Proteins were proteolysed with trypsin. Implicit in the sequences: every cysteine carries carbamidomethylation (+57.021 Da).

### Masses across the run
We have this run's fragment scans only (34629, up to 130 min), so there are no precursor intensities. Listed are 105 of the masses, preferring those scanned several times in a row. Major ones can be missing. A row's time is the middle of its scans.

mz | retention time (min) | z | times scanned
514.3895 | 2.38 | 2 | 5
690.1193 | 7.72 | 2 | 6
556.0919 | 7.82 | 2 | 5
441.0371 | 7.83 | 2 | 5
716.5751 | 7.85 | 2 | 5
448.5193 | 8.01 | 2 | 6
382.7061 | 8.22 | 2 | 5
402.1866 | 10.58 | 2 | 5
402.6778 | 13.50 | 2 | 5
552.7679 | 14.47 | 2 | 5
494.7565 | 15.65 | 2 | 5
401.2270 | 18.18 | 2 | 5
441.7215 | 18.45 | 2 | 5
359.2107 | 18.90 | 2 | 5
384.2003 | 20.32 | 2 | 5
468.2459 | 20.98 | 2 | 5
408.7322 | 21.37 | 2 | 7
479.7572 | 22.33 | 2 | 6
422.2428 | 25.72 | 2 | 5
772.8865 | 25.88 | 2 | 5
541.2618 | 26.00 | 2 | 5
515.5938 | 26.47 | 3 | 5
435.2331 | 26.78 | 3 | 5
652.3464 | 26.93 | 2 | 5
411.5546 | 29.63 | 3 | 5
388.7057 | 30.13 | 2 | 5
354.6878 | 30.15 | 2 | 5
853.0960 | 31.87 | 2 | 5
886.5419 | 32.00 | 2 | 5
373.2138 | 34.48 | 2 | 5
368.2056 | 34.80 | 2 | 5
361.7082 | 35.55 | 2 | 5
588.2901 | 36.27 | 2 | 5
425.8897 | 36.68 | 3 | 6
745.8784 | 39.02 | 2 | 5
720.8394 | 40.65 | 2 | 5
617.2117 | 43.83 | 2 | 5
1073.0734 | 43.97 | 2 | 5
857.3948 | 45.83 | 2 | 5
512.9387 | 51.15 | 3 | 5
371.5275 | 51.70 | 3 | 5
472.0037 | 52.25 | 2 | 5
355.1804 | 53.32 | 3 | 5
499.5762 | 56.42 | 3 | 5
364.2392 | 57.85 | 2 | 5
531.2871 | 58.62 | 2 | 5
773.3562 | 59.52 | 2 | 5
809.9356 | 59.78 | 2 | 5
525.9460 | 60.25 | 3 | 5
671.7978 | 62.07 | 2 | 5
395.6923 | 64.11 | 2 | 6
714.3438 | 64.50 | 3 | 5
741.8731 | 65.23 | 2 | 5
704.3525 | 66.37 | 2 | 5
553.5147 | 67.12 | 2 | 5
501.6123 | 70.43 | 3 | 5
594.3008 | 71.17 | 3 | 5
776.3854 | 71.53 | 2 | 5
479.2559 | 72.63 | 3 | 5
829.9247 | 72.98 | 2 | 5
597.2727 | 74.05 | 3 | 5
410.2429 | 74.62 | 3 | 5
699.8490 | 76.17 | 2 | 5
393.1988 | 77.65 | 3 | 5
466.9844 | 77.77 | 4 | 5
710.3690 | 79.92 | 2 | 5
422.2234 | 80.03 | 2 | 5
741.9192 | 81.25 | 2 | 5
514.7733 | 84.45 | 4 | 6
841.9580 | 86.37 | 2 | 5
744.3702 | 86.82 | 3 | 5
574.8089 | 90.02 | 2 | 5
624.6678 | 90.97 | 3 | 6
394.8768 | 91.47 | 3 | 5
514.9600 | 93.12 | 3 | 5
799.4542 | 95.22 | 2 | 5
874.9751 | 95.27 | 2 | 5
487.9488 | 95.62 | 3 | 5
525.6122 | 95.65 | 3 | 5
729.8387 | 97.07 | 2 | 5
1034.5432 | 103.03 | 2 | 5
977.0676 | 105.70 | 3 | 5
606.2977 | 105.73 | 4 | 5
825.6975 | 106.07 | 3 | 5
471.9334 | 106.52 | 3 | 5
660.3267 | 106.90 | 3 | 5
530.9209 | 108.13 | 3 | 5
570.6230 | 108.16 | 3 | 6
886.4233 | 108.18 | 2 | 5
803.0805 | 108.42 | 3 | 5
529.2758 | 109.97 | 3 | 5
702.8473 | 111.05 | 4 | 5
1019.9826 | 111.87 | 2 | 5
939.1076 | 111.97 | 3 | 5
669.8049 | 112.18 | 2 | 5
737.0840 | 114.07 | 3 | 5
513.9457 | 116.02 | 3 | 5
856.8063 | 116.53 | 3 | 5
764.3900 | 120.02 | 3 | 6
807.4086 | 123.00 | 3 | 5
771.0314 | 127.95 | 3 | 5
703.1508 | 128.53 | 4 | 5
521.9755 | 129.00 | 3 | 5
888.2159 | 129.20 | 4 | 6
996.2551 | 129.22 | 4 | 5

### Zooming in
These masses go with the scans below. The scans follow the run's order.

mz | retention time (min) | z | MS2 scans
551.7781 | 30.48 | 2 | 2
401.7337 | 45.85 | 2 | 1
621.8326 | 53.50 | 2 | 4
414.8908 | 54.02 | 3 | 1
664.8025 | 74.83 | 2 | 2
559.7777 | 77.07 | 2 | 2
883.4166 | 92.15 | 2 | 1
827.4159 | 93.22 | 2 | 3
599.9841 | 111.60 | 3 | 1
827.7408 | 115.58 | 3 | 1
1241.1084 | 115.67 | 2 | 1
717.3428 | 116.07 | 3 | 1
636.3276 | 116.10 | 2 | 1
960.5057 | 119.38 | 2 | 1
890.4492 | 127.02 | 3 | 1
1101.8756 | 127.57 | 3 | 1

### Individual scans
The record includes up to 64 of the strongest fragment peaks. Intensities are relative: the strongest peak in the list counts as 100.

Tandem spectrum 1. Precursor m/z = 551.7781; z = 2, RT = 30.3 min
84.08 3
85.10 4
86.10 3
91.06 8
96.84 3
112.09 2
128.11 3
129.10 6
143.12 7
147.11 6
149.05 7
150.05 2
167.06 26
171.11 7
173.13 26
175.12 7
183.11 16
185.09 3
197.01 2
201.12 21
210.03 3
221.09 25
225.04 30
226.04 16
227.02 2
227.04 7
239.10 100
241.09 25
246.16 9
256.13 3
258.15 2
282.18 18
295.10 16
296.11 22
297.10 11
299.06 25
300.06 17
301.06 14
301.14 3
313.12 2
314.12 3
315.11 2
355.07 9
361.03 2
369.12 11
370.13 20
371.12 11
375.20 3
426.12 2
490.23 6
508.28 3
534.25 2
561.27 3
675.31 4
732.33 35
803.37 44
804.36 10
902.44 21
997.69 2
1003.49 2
ID: VTVAGNADEAR - 99%
Peaks accounted for:
| m/z | ion |
|---|---|
| 112.09 | immonium R-17 |
| 173.13 | a2 |
| 175.12 | y1 |
| 183.11 | b2-18 |
| 201.12 | b2 |
| 246.16 | y2 |
| 282.18 | b3-18 |
| 375.20 | y3 |
| 490.23 | y4 |
| 561.27 | y5 |
| 675.31 | y6 |
| 732.33 | y7 |
| 803.37 | y8 |
| 902.44 | y9 |
| 1003.49 | y10 |

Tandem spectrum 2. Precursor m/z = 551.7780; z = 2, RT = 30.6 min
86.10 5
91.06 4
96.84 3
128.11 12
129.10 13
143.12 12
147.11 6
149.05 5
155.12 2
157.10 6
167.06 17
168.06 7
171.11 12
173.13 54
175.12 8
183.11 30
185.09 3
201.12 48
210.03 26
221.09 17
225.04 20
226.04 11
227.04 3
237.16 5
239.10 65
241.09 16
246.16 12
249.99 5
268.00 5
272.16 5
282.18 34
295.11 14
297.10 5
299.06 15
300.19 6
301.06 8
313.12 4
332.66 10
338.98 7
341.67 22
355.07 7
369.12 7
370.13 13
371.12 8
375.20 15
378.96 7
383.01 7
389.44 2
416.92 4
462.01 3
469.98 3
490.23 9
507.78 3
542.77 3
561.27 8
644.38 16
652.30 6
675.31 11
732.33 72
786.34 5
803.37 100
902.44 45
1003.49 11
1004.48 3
Same precursor as scan 1 and at about the same time. The peaks in common include scan 1's y3, y4, y5, y6, y7, y8, y9 and y10.
ID: VTVAGNADEAR - 99%
Peaks accounted for:
| m/z | ion |
|---|---|
| 143.12 | internal VA-28 |
| 171.11 | internal VA |
| 173.13 | a2 |
| 175.12 | y1 |
| 183.11 | b2-18 |
| 201.12 | b2 |
| 246.16 | y2 |
| 272.16 | internal TVA |
| 282.18 | b3-18 |
| 300.19 | b3 |
| 375.20 | y3 |
| 490.23 | y4 |
| 542.77 | precursor-18(2+) |
| 561.27 | y5 |
| 675.31 | y6 |
| 732.33 | y7 |
| 786.34 | y8-17 |
| 803.37 | y8 |
| 902.44 | y9 |
| 1003.49 | y10 |

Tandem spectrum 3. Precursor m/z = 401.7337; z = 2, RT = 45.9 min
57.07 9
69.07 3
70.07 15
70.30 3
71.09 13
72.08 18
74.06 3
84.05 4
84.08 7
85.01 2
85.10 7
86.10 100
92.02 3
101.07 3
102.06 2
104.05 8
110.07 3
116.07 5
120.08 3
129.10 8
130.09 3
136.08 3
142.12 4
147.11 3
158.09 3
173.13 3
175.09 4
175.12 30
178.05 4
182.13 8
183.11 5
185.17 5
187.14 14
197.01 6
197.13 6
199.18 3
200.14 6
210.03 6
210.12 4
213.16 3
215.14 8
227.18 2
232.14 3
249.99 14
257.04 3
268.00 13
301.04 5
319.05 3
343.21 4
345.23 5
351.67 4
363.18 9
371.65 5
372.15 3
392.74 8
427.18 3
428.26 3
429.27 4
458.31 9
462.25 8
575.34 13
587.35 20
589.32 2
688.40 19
ID: QVLVMGR - 98%
Peaks accounted for:
| m/z | ion |
|---|---|
| 72.08 | immonium V |
| 84.05 | immonium Q-17 |
| 86.10 | immonium L/I |
| 101.07 | a1 |
| 104.05 | immonium M |
| 158.09 | y1-17 |
| 175.12 | y1 |
| 185.17 | internal VL-28 |
| 200.14 | a2 |
| 210.12 | b2-18 |
| 213.16 | internal VL |
| 232.14 | y2 |
| 363.18 | y3 |
| 462.25 | y4 |
| 575.34 | y5 |

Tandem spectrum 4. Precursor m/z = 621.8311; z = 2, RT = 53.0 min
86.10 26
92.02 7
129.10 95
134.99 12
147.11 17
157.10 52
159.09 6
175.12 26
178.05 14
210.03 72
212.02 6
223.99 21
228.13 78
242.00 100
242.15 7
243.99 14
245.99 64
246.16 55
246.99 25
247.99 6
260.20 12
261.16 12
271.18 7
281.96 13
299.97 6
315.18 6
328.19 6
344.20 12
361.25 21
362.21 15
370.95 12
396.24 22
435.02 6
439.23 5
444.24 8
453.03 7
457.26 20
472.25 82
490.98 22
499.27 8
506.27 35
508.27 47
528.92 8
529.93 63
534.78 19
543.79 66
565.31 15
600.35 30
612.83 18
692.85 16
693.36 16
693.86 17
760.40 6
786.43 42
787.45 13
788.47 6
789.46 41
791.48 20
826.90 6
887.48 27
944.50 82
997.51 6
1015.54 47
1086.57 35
ID: GVAAGTWKPEAR - 99%
Peaks accounted for:
| m/z | ion |
|---|---|
| 129.10 | a2 |
| 157.10 | b2 |
| 159.09 | immonium W |
| 175.12 | y1 |
| 228.13 | b3 |
| 242.15 | internal VAA |
| 246.16 | y2 |
| 315.18 | internal WK |
| 439.23 | b6-18 |
| 444.24 | y7(2+) |
| 472.25 | y4 |
| 499.27 | b10(2+) |
| 508.27 | y9(2+) |
| 534.78 | b11(2+) |
| 543.79 | y10(2+) |
| 600.35 | y5 |
| 612.83 | precursor-18(2+) |
| 786.43 | y6 |
| 887.48 | y7 |
| 944.50 | y8 |
| 997.51 | b10 |
| 1015.54 | y9 |
| 1086.57 | y10 |

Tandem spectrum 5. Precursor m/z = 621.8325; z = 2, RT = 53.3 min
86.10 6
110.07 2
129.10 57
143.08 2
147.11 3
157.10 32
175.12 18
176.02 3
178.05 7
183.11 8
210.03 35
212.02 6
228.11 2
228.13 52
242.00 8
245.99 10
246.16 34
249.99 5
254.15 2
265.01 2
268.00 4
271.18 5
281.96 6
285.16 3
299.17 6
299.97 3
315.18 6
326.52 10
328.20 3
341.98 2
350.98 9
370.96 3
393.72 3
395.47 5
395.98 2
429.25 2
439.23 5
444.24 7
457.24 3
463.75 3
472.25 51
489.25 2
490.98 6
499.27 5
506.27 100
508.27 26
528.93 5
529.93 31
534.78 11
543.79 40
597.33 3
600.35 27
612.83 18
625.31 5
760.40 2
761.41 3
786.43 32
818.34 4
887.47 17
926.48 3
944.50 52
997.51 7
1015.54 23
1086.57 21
Same precursor as scan 4 and at about the same time. Shared peaks include that scan's y6, y7, y7(2+), y8, y9, y9(2+), y10 and y10(2+).
ID: GVAAGTWKPEAR - 99%
Peaks accounted for:
| m/z | ion |
|---|---|
| 129.10 | a2 |
| 143.08 | internal AA |
| 157.10 | b2 |
| 175.12 | y1 |
| 228.13 | b3 |
| 246.16 | y2 |
| 271.18 | a4 |
| 299.17 | b4 |
| 315.18 | internal WK |
| 393.72 | y6(2+) |
| 429.25 | a6 |
| 439.23 | b6-18 |
| 444.24 | y7(2+) |
| 457.24 | b6 |
| 463.75 | y8-18(2+) |
| 472.25 | y4 |
| 508.27 | y9(2+) |
| 534.78 | b11(2+) |
| 543.79 | y10(2+) |
| 600.35 | y5 |
| 612.83 | precursor-18(2+) |
| 625.31 | b7-18 |
| 786.43 | y6 |
| 887.47 | y7 |
| 926.48 | y8-18 |
| 944.50 | y8 |
| 997.51 | b10 |
| 1015.54 | y9 |
| 1086.57 | y10 |

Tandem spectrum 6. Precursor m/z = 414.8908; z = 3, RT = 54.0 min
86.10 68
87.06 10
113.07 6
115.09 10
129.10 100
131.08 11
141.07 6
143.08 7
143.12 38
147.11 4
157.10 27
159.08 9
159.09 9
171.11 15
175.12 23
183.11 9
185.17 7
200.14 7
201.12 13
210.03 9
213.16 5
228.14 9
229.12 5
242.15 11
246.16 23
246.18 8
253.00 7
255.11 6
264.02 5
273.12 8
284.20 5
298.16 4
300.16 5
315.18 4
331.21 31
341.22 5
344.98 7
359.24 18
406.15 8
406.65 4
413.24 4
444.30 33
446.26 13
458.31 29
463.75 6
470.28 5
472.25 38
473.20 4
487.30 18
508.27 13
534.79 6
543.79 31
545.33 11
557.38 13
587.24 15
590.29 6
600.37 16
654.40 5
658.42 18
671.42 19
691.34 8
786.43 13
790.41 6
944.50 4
Same neutral mass as scan 5, at another charge. Recurring here: that scan's b11(2+), y1, y2, y4, y6, y8, y9(2+) and y10(2+).
ID: GVAAGTWKPEAR - 99%
Peaks accounted for:
| m/z | ion |
|---|---|
| 129.10 | a2 |
| 157.10 | b2 |
| 159.09 | immonium W |
| 175.12 | y1 |
| 200.14 | a3 |
| 228.14 | b3 |
| 242.15 | internal VAA |
| 246.16 | y2 |
| 463.75 | y8-18(2+) |
| 472.25 | y4 |
| 508.27 | y9(2+) |
| 534.79 | b11(2+) |
| 543.79 | y10(2+) |
| 786.43 | y6 |
| 944.50 | y8 |
Another precursor seems to contribute: DNDKNPVVALR, 3+, precursor 414.23. Ions: y3 359.24, y4 458.31, b4 473.20, y5 557.38, b5 587.24

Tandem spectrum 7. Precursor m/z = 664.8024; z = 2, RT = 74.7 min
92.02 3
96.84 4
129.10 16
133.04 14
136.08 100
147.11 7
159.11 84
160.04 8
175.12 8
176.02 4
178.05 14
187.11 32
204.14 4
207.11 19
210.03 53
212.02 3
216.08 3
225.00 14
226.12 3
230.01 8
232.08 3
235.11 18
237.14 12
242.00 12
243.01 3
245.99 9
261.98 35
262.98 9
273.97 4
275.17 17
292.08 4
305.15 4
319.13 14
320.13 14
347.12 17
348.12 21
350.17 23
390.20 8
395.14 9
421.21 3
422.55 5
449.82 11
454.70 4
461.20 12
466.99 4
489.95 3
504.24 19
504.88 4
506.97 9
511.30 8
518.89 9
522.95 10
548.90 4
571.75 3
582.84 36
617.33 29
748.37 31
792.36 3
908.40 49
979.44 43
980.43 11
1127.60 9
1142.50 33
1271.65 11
ID: SVYACMLNDAGK - 99%
Peaks accounted for:
| m/z | ion |
|---|---|
| 129.10 | y1-18 |
| 133.04 | immonium C(cam) |
| 136.08 | immonium Y |
| 147.11 | y1 |
| 159.11 | a2 |
| 187.11 | b2 |
| 204.14 | y2 |
| 207.11 | internal YA-28 |
| 232.08 | internal AC |
| 235.11 | internal YA |
| 275.17 | y3 |
| 292.08 | internal CM |
| 350.17 | b3 |
| 390.20 | y4 |
| 395.14 | internal YAC |
| 421.21 | b4 |
| 454.70 | y8(2+) |
| 504.24 | y5 |
| 571.75 | y10(2+) |
| 617.33 | y6 |
| 748.37 | y7 |
| 908.40 | y8 |
| 979.44 | y9 |
| 1142.50 | y10 |

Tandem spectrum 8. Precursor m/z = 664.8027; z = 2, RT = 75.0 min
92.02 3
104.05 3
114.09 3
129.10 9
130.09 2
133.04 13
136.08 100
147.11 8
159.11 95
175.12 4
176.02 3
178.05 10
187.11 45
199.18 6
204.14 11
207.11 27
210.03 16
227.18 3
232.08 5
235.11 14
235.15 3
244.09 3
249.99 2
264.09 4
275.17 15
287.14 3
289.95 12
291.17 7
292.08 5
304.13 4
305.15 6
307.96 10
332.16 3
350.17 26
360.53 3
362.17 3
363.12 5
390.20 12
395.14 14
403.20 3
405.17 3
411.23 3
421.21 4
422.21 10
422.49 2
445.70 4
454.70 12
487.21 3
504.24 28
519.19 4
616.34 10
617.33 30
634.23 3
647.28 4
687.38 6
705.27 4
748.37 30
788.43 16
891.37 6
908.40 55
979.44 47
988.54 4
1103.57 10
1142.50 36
Same precursor as scan 7 and at about the same time. The peaks in common include scan 7's y4, y5, y6, y7, y8, y8(2+), y9 and y10.
ID: SVYACMLNDAGK - 99%
Peaks accounted for:
| m/z | ion |
|---|---|
| 104.05 | immonium M |
| 129.10 | y1-18 |
| 130.09 | y1-17 |
| 133.04 | immonium C(cam) |
| 136.08 | immonium Y |
| 147.11 | y1 |
| 159.11 | a2 |
| 187.11 | b2 |
| 204.14 | y2 |
| 207.11 | internal YA-28 |
| 232.08 | internal AC |
| 235.11 | internal YA |
| 244.09 | internal DAG |
| 264.09 | internal CM-28 |
| 275.17 | y3 |
| 292.08 | internal CM |
| 332.16 | b3-18 |
| 350.17 | b3 |
| 363.12 | internal ACM |
| 390.20 | y4 |
| 395.14 | internal YAC |
| 403.20 | b4-18 |
| 405.17 | internal CML |
| 421.21 | b4 |
| 445.70 | y8-18(2+) |
| 454.70 | y8(2+) |
| 487.21 | y5-17 |
| 504.24 | y5 |
| 617.33 | y6 |
| 748.37 | y7 |
| 891.37 | y8-17 |
| 908.40 | y8 |
| 979.44 | y9 |
| 1142.50 | y10 |

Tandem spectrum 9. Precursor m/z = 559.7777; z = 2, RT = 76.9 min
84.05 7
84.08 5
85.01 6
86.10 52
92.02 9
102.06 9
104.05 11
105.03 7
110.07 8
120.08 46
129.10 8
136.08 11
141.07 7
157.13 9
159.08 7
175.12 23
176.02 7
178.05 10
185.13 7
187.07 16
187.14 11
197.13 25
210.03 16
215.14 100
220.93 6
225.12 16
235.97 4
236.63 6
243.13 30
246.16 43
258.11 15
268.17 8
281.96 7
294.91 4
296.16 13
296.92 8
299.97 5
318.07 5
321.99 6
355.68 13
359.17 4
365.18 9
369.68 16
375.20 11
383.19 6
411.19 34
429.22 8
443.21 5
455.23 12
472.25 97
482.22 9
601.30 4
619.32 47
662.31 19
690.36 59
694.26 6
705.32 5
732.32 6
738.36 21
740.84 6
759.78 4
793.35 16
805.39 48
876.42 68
ID: ELADAFPEAR - 99%
Peaks accounted for:
| m/z | ion |
|---|---|
| 84.05 | immonium E-18 |
| 86.10 | immonium L/I |
| 102.06 | a1 |
| 120.08 | immonium F |
| 157.13 | internal LA-28 |
| 159.08 | internal AD-28 |
| 175.12 | y1 |
| 185.13 | internal LA |
| 187.07 | internal AD |
| 215.14 | a2 |
| 225.12 | b2-18 |
| 243.13 | b2 |
| 246.16 | y2 |
| 258.11 | internal ADA |
| 296.16 | b3-18 |
| 375.20 | y3 |
| 411.19 | b4-18 |
| 455.23 | y4-17 |
| 472.25 | y4 |
| 482.22 | b5-18 |
| 619.32 | y5 |
| 690.36 | y6 |
| 805.39 | y7 |
| 876.42 | y8 |
Another precursor seems to contribute: TLDRDHFMTADEAR, 3+, precursor 559.93. Ions: b5 601.30, y6 662.31, b6 738.36, y7 793.35

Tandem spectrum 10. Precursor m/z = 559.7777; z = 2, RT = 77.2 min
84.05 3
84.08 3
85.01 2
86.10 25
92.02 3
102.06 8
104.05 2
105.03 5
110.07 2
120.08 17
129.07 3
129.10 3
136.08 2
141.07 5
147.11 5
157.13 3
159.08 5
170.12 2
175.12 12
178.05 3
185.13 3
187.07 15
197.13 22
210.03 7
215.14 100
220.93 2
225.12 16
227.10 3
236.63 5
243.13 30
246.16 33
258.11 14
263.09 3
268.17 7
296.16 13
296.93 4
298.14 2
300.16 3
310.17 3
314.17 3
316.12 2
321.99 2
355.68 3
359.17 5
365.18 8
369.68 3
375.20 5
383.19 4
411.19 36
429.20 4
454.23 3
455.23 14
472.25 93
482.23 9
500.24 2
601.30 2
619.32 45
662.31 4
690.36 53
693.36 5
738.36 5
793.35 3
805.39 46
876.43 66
The same precursor as scan 9 and at about the same time. Shared peaks include that scan's y1, y2, y3, y4, y5, y6, y7 and y8.
ID: ELADAFPEAR - 99%
Peaks accounted for:
| m/z | ion |
|---|---|
| 84.05 | immonium E-18 |
| 86.10 | immonium L/I |
| 102.06 | a1 |
| 120.08 | immonium F |
| 157.13 | internal LA-28 |
| 159.08 | internal AD-28 |
| 175.12 | y1 |
| 185.13 | internal LA |
| 187.07 | internal AD |
| 215.14 | a2 |
| 225.12 | b2-18 |
| 227.10 | internal PE |
| 243.13 | b2 |
| 246.16 | y2 |
| 258.11 | internal ADA |
| 296.16 | b3-18 |
| 298.14 | internal PEA |
| 300.16 | internal LAD |
| 310.17 | y5(2+) |
| 314.17 | b3 |
| 375.20 | y3 |
| 411.19 | b4-18 |
| 429.20 | b4 |
| 455.23 | y4-17 |
| 472.25 | y4 |
| 482.23 | b5-18 |
| 500.24 | b5 |
| 619.32 | y5 |
| 690.36 | y6 |
| 805.39 | y7 |
| 876.43 | y8 |

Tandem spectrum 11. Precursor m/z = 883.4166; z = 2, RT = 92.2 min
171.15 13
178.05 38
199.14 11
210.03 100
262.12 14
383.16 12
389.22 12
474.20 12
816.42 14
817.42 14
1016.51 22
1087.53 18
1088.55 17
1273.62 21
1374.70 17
ID: NFETWAEAGSPTAVER at M+1 - 90%
Peaks accounted for:
| m/z | ion |
|---|---|
| 262.12 | b2 |
| 474.20 | b4-18 |
| 816.42 | y8 |
| 817.42 | y8 iso1 |
| 1016.51 | y10 |
| 1087.53 | y11 |
| 1273.62 | y12 |

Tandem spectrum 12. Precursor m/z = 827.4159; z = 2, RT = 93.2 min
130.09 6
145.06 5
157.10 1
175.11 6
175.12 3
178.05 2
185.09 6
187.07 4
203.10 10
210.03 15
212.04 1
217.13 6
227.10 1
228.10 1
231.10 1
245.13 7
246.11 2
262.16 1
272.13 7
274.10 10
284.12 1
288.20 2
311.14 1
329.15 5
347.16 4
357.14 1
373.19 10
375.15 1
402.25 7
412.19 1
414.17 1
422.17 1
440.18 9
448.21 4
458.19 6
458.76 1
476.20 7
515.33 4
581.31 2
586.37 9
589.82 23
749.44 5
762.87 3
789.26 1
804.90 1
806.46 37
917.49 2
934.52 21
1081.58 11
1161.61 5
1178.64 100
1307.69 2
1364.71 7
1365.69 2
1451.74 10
ID: TTSGEPFQGYALNLR - 99%
Peaks accounted for:
| m/z | ion |
|---|---|
| 145.06 | internal SG |
| 175.11 | a2 |
| 175.12 | y1 |
| 185.09 | b2-18 |
| 187.07 | internal GE |
| 203.10 | b2 |
| 217.13 | internal PF-28 |
| 227.10 | internal EP |
| 228.10 | internal TSG-18 |
| 245.13 | internal PF |
| 246.11 | internal TSG |
| 272.13 | b3-18 |
| 274.10 | internal SGE |
| 284.12 | internal GEP |
| 288.20 | y2 |
| 329.15 | b4-18 |
| 347.16 | b4 |
| 373.19 | internal PFQ |
| 375.15 | internal TSGE |
| 402.25 | y3 |
| 448.21 | a5 |
| 458.19 | b5-18 |
| 476.20 | b5 |
| 515.33 | y4 |
| 581.31 | y10-17(2+) |
| 586.37 | y5 |
| 589.82 | y10(2+) |
| 749.44 | y6 |
| 806.46 | y7 |
| 917.49 | y8-17 |
| 934.52 | y8 |
| 1081.58 | y9 |
| 1161.61 | y10-17 |
| 1178.64 | y10 |
| 1307.69 | y11 |
| 1364.71 | y12 |
| 1451.74 | y13 |

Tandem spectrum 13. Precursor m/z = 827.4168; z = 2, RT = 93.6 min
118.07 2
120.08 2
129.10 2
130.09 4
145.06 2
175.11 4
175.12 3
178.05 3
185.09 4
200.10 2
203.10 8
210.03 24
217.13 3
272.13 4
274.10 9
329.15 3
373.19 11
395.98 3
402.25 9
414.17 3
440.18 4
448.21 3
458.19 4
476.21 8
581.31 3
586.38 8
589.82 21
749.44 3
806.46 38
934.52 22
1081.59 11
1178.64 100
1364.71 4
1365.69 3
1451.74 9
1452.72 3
The same precursor as scan 12 and at about the same time. Recurring here: scan 12's y6, y7, y8, y9, y10, y10(2+), y12 and y13.
ID: TTSGEPFQGYALNLR - 99%
Peaks accounted for:
| m/z | ion |
|---|---|
| 120.08 | immonium F |
| 145.06 | internal SG |
| 175.11 | a2 |
| 175.12 | y1 |
| 185.09 | b2-18 |
| 203.10 | b2 |
| 272.13 | b3-18 |
| 274.10 | internal SGE |
| 329.15 | b4-18 |
| 373.19 | internal PFQ |
| 402.25 | y3 |
| 448.21 | a5 |
| 458.19 | b5-18 |
| 476.21 | b5 |
| 581.31 | y10-17(2+) |
| 586.38 | y5 |
| 589.82 | y10(2+) |
| 749.44 | y6 |
| 806.46 | y7 |
| 934.52 | y8 |
| 1081.59 | y9 |
| 1178.64 | y10 |
| 1364.71 | y12 |
| 1451.74 | y13 |

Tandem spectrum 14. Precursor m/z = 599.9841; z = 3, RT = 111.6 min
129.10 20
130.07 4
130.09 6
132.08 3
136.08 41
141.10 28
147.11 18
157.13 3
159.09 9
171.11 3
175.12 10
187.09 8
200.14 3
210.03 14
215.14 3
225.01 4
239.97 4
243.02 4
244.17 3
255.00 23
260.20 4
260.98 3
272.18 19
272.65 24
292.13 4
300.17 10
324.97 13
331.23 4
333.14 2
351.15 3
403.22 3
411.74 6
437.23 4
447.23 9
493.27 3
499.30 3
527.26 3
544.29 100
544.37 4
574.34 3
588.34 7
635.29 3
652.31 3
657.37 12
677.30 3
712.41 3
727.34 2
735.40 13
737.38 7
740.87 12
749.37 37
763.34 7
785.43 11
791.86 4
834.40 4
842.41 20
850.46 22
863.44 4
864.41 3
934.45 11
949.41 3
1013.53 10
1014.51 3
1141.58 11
ID: LWHVSNLYQIPGQSR - 99%
Peaks accounted for:
| m/z | ion |
|---|---|
| 136.08 | immonium Y |
| 159.09 | immonium W |
| 175.12 | y1 |
| 272.18 | a2 |
| 272.65 | y5(2+) |
| 292.13 | internal YQ |
| 300.17 | b2 |
| 437.23 | b3 |
| 447.23 | y4 |
| 527.26 | y5-17 |
| 544.29 | y5 |
| 657.37 | y6 |
| 737.38 | b6 |
| 785.43 | y7 |
| 850.46 | b7 |
| 1013.53 | b8 |
| 1141.58 | b9 |

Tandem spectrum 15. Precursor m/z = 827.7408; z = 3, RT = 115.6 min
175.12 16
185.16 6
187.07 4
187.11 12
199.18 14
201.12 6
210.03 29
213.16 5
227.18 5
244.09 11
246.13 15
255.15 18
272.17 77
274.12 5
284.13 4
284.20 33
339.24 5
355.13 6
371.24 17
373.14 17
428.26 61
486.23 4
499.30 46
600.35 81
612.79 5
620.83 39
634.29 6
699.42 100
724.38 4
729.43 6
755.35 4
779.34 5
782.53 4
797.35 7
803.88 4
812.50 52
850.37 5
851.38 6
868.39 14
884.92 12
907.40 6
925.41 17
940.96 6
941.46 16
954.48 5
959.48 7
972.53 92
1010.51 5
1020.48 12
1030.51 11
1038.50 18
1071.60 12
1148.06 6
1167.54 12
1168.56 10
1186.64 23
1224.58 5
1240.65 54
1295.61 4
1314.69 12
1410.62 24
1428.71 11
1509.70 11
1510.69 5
ID: FTGVNDYAGIEGADVCIVTAGVPR - 99%
Peaks accounted for:
| m/z | ion |
|---|---|
| 175.12 | y1 |
| 185.16 | internal IV-28 |
| 187.07 | internal EG |
| 201.12 | internal VT |
| 213.16 | internal IV |
| 244.09 | internal GAD |
| 246.13 | internal CI-28 |
| 255.15 | y2-17 |
| 272.17 | y2 |
| 274.12 | internal CI |
| 371.24 | y3 |
| 373.14 | internal EGAD |
| 428.26 | y4 |
| 499.30 | y5 |
| 600.35 | y6 |
| 634.29 | b6 |
| 699.42 | y7 |
| 779.34 | b7-18 |
| 797.35 | b7 |
| 812.50 | y8 |
| 850.37 | b8-18 |
| 868.39 | b8 |
| 907.40 | b9-18 |
| 925.41 | b9 |
| 972.53 | y9 |
| 1020.48 | b10-18 |
| 1038.50 | b10 |
| 1071.60 | y10 |
| 1167.54 | b11 |
| 1186.64 | y11 |
| 1240.65 | y12-17 |
| 1295.61 | b13 |
| 1314.69 | y13 |
| 1410.62 | b14 |
| 1509.70 | b15 |

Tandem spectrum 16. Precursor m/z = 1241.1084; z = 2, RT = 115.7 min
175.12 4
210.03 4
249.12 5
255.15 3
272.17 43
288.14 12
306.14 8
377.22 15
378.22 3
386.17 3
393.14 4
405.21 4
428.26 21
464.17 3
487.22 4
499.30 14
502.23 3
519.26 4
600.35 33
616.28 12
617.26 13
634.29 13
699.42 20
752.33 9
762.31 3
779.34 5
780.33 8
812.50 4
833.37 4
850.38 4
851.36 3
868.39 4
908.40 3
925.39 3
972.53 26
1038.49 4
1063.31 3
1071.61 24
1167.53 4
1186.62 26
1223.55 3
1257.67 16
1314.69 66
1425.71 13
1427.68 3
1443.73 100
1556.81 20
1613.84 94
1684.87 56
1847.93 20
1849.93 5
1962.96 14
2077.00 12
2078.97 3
The same neutral mass as scan 15, in a different charge state and at about the same time. Shared peaks include scan 15's y5, y6, y7, y8, y9, y10, y11 and y13.
ID: FTGVNDYAGIEGADVCIVTAGVPR - 99%
Peaks accounted for:
| m/z | ion |
|---|---|
| 175.12 | y1 |
| 249.12 | b2 |
| 255.15 | y2-17 |
| 272.17 | y2 |
| 288.14 | b3-18 |
| 306.14 | b3 |
| 377.22 | a4 |
| 386.17 | internal GVND |
| 393.14 | internal NDY |
| 405.21 | b4 |
| 428.26 | y4 |
| 499.30 | y5 |
| 502.23 | b5-17 |
| 519.26 | b5 |
| 600.35 | y6 |
| 616.28 | b6-18 |
| 617.26 | b6-17 |
| 634.29 | b6 |
| 699.42 | y7 |
| 779.34 | b7-18 |
| 780.33 | b7-17 |
| 812.50 | y8 |
| 850.38 | b8-18 |
| 851.36 | b8-17 |
| 868.39 | b8 |
| 925.39 | b9 |
| 972.53 | y9 |
| 1038.49 | b10 |
| 1071.61 | y10 |
| 1167.53 | b11 |
| 1186.62 | y11 |
| 1257.67 | y12 |
| 1314.69 | y13 |
| 1425.71 | y14-18 |
| 1443.73 | y14 |
| 1556.81 | y15 |
| 1613.84 | y16 |
| 1684.87 | y17 |
| 1847.93 | y18 |
| 1962.96 | y19 |
| 2077.00 | y20 |

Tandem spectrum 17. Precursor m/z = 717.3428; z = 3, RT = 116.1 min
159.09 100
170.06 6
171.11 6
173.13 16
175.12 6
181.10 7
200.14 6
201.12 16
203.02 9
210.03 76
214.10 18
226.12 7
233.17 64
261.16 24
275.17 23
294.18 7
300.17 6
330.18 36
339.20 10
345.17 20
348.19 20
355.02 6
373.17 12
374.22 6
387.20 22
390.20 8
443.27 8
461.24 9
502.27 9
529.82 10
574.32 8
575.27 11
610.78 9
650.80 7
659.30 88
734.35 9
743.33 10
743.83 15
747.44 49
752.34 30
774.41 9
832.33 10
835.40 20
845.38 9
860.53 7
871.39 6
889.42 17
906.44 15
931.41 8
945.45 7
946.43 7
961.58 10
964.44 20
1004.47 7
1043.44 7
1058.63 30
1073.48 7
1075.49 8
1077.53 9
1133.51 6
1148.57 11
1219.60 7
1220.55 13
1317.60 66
ID: FISIWWPSEDDAKGAGDGAK - 99%
Peaks accounted for:
| m/z | ion |
|---|---|
| 159.09 | immonium W |
| 200.14 | y2-18 |
| 201.12 | y2-17 |
| 233.17 | a2 |
| 261.16 | b2 |
| 275.17 | y3 |
| 300.17 | internal IW |
| 330.18 | b3-18 |
| 348.19 | b3 |
| 373.17 | y4-17 |
| 387.20 | internal SIW |
| 390.20 | y4 |
| 443.27 | b4-18 |
| 575.27 | y7 |
| 610.78 | y13(2+) |
| 659.30 | y14(2+) |
| 743.33 | y15-18(2+) |
| 743.83 | y15-17(2+) |
| 752.34 | y15(2+) |
| 774.41 | y9 |
| 845.38 | y16(2+) |
| 945.45 | y18(2+) |
| 1004.47 | y11 |
| 1133.51 | y12 |
| 1220.55 | y13 |
| 1317.60 | y14 |

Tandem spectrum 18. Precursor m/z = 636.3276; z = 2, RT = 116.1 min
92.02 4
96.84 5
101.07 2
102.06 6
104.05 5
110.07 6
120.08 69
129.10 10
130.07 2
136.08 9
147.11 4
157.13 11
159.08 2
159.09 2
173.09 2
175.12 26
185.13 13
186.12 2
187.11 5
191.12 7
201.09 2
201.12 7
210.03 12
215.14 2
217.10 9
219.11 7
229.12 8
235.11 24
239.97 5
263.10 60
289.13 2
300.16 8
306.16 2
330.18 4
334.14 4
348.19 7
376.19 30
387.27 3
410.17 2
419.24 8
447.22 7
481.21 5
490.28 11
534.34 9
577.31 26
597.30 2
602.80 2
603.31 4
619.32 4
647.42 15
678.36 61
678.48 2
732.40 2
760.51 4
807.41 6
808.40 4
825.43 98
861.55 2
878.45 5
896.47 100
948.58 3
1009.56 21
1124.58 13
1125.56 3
ID: FDIAFTSALMR - 99%
Peaks accounted for:
| m/z | ion |
|---|---|
| 104.05 | immonium M |
| 120.08 | immonium F |
| 157.13 | internal IA-28 |
| 159.08 | internal SA |
| 175.12 | y1 |
| 185.13 | internal IA |
| 191.12 | internal AF-28 |
| 201.12 | internal DI-28 |
| 219.11 | internal AF |
| 229.12 | internal DI |
| 235.11 | a2 |
| 263.10 | b2 |
| 289.13 | y2-17 |
| 300.16 | internal DIA |
| 306.16 | y2 |
| 348.19 | a3 |
| 376.19 | b3 |
| 419.24 | y3 |
| 447.22 | b4 |
| 490.28 | y4 |
| 577.31 | y5 |
| 678.36 | y6 |
| 808.40 | y7-17 |
| 825.43 | y7 |
| 878.45 | y8-18 |
| 896.47 | y8 |
| 1009.56 | y9 |
| 1124.58 | y10 |

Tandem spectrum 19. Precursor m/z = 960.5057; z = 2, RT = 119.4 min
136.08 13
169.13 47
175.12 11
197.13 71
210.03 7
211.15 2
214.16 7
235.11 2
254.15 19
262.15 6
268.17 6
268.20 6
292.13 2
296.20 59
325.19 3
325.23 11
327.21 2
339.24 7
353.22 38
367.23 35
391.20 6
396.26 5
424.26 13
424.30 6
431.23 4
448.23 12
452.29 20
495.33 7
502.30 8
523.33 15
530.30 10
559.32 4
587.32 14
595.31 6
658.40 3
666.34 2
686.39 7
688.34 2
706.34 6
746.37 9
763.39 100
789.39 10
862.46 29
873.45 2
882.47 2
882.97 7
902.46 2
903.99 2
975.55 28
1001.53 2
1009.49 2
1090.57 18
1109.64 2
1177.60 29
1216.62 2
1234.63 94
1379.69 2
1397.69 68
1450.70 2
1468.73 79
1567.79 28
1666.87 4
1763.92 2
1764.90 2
ID: GVPVVAYGSDIVPAFWSR - 99%
Peaks accounted for:
| m/z | ion |
|---|---|
| 136.08 | immonium Y |
| 169.13 | internal VP-28 |
| 175.12 | y1 |
| 197.13 | internal VP |
| 235.11 | internal AY |
| 254.15 | b3 |
| 262.15 | y2 |
| 268.17 | internal VPA |
| 292.13 | internal AYG |
| 296.20 | internal VPV |
| 325.23 | a4 |
| 353.22 | b4 |
| 367.23 | internal PVVA |
| 391.20 | internal VAYG |
| 448.23 | y3 |
| 452.29 | b5 |
| 495.33 | a6 |
| 523.33 | b6 |
| 587.32 | internal PVVAYG |
| 595.31 | y4 |
| 658.40 | a7 |
| 666.34 | y5 |
| 686.39 | b7 |
| 746.37 | y6-17 |
| 763.39 | y6 |
| 862.46 | y7 |
| 873.45 | y16-18(2+) |
| 882.47 | y16(2+) |
| 975.55 | y8 |
| 1090.57 | y9 |
| 1177.60 | y10 |
| 1216.62 | y11-18 |
| 1234.63 | y11 |
| 1379.69 | y12-18 |
| 1397.69 | y12 |
| 1468.73 | y13 |
| 1567.79 | y14 |
| 1666.87 | y15 |
| 1763.92 | y16 |

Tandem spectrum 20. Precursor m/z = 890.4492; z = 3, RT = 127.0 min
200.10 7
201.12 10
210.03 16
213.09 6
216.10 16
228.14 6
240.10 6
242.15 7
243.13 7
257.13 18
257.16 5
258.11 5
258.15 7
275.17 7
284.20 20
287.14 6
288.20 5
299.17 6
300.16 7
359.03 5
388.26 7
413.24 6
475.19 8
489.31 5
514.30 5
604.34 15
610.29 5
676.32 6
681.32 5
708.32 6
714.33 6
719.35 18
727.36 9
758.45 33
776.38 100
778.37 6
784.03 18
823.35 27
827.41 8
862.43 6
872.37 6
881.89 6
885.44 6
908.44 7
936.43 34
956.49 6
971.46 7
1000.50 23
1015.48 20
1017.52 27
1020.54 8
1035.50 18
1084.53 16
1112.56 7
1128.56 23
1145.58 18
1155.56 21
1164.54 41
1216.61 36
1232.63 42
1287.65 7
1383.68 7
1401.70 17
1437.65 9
ID: GLLEEGDIQEALNAAQQIGDDTLQK - 99%
Peaks accounted for:
| m/z | ion |
|---|---|
| 200.10 | internal AQ |
| 228.14 | internal LN |
| 240.10 | internal QE-18 |
| 242.15 | internal IQ |
| 243.13 | internal LE |
| 257.13 | internal QQ |
| 257.16 | y2-18 |
| 258.11 | internal QE |
| 258.15 | y2-17 |
| 275.17 | y2 |
| 284.20 | b3 |
| 299.17 | internal ALN |
| 388.26 | y3 |
| 413.24 | b4 |
| 489.31 | y4 |
| 604.34 | y5 |
| 714.33 | b7 |
| 719.35 | y6 |
| 776.38 | y7 |
| 827.41 | b8 |
| 1000.50 | y9-17 |
| 1017.52 | y9 |
| 1084.53 | b10 |
| 1128.56 | y10-17 |
| 1145.58 | y10 |
| 1155.56 | b11 |
| 1216.61 | y11 |
| 1287.65 | y12 |
| 1383.68 | y13-18 |
| 1401.70 | y13 |

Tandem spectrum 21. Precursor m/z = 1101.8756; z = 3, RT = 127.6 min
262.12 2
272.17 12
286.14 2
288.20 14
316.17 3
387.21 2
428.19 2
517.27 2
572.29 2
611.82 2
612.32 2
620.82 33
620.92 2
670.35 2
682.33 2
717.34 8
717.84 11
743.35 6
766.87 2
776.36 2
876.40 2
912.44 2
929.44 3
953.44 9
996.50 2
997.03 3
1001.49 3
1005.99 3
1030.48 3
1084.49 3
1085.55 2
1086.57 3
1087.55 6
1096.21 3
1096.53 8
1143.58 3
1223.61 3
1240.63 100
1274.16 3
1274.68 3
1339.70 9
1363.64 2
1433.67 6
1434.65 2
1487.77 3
ID: AMLAGNNAWTAFNAVGDLFVPGPTGTNVNDLR - 90%
Peaks accounted for:
| m/z | ion |
|---|---|
| 262.12 | internal FN |
| 286.14 | internal GDL |
| 288.20 | y2 |
| 316.17 | b3 |
| 387.21 | b4 |
| 517.27 | y4 |
| 572.29 | y11(2+) |
| 611.82 | y12-18(2+) |
| 612.32 | y12-17(2+) |
| 620.82 | y12(2+) |
| 670.35 | y13(2+) |
| 743.35 | b8 |
| 929.44 | b9 |
| 1030.48 | b10 |
| 1084.49 | b11-17 |
| 1086.57 | y10 |
| 1096.21 | precursor-17(3+) |
| 1143.58 | y11 |
| 1223.61 | y12-17 |
| 1240.63 | y12 |
| 1339.70 | y13 |
| 1433.67 | b14 |

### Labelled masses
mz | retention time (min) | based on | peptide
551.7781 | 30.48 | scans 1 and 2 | VTVAGNADEAR
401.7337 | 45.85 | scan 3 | QVLVMGR
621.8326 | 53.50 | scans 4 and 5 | GVAAGTWKPEAR
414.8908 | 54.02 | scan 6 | GVAAGTWKPEAR
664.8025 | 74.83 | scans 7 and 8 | SVYACMLNDAGK
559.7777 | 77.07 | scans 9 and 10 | ELADAFPEAR
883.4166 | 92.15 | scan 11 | NFETWAEAGSPTAVER at M+1
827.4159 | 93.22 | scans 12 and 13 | TTSGEPFQGYALNLR
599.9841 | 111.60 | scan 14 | LWHVSNLYQIPGQSR
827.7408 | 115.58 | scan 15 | FTGVNDYAGIEGADVCIVTAGVPR
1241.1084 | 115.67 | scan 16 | FTGVNDYAGIEGADVCIVTAGVPR
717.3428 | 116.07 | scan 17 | FISIWWPSEDDAKGAGDGAK
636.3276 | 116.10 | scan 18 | FDIAFTSALMR
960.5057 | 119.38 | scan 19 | GVPVVAYGSDIVPAFWSR
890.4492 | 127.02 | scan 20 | GLLEEGDIQEALNAAQQIGDDTLQK
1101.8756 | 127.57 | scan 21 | AMLAGNNAWTAFNAVGDLFVPGPTGTNVNDLR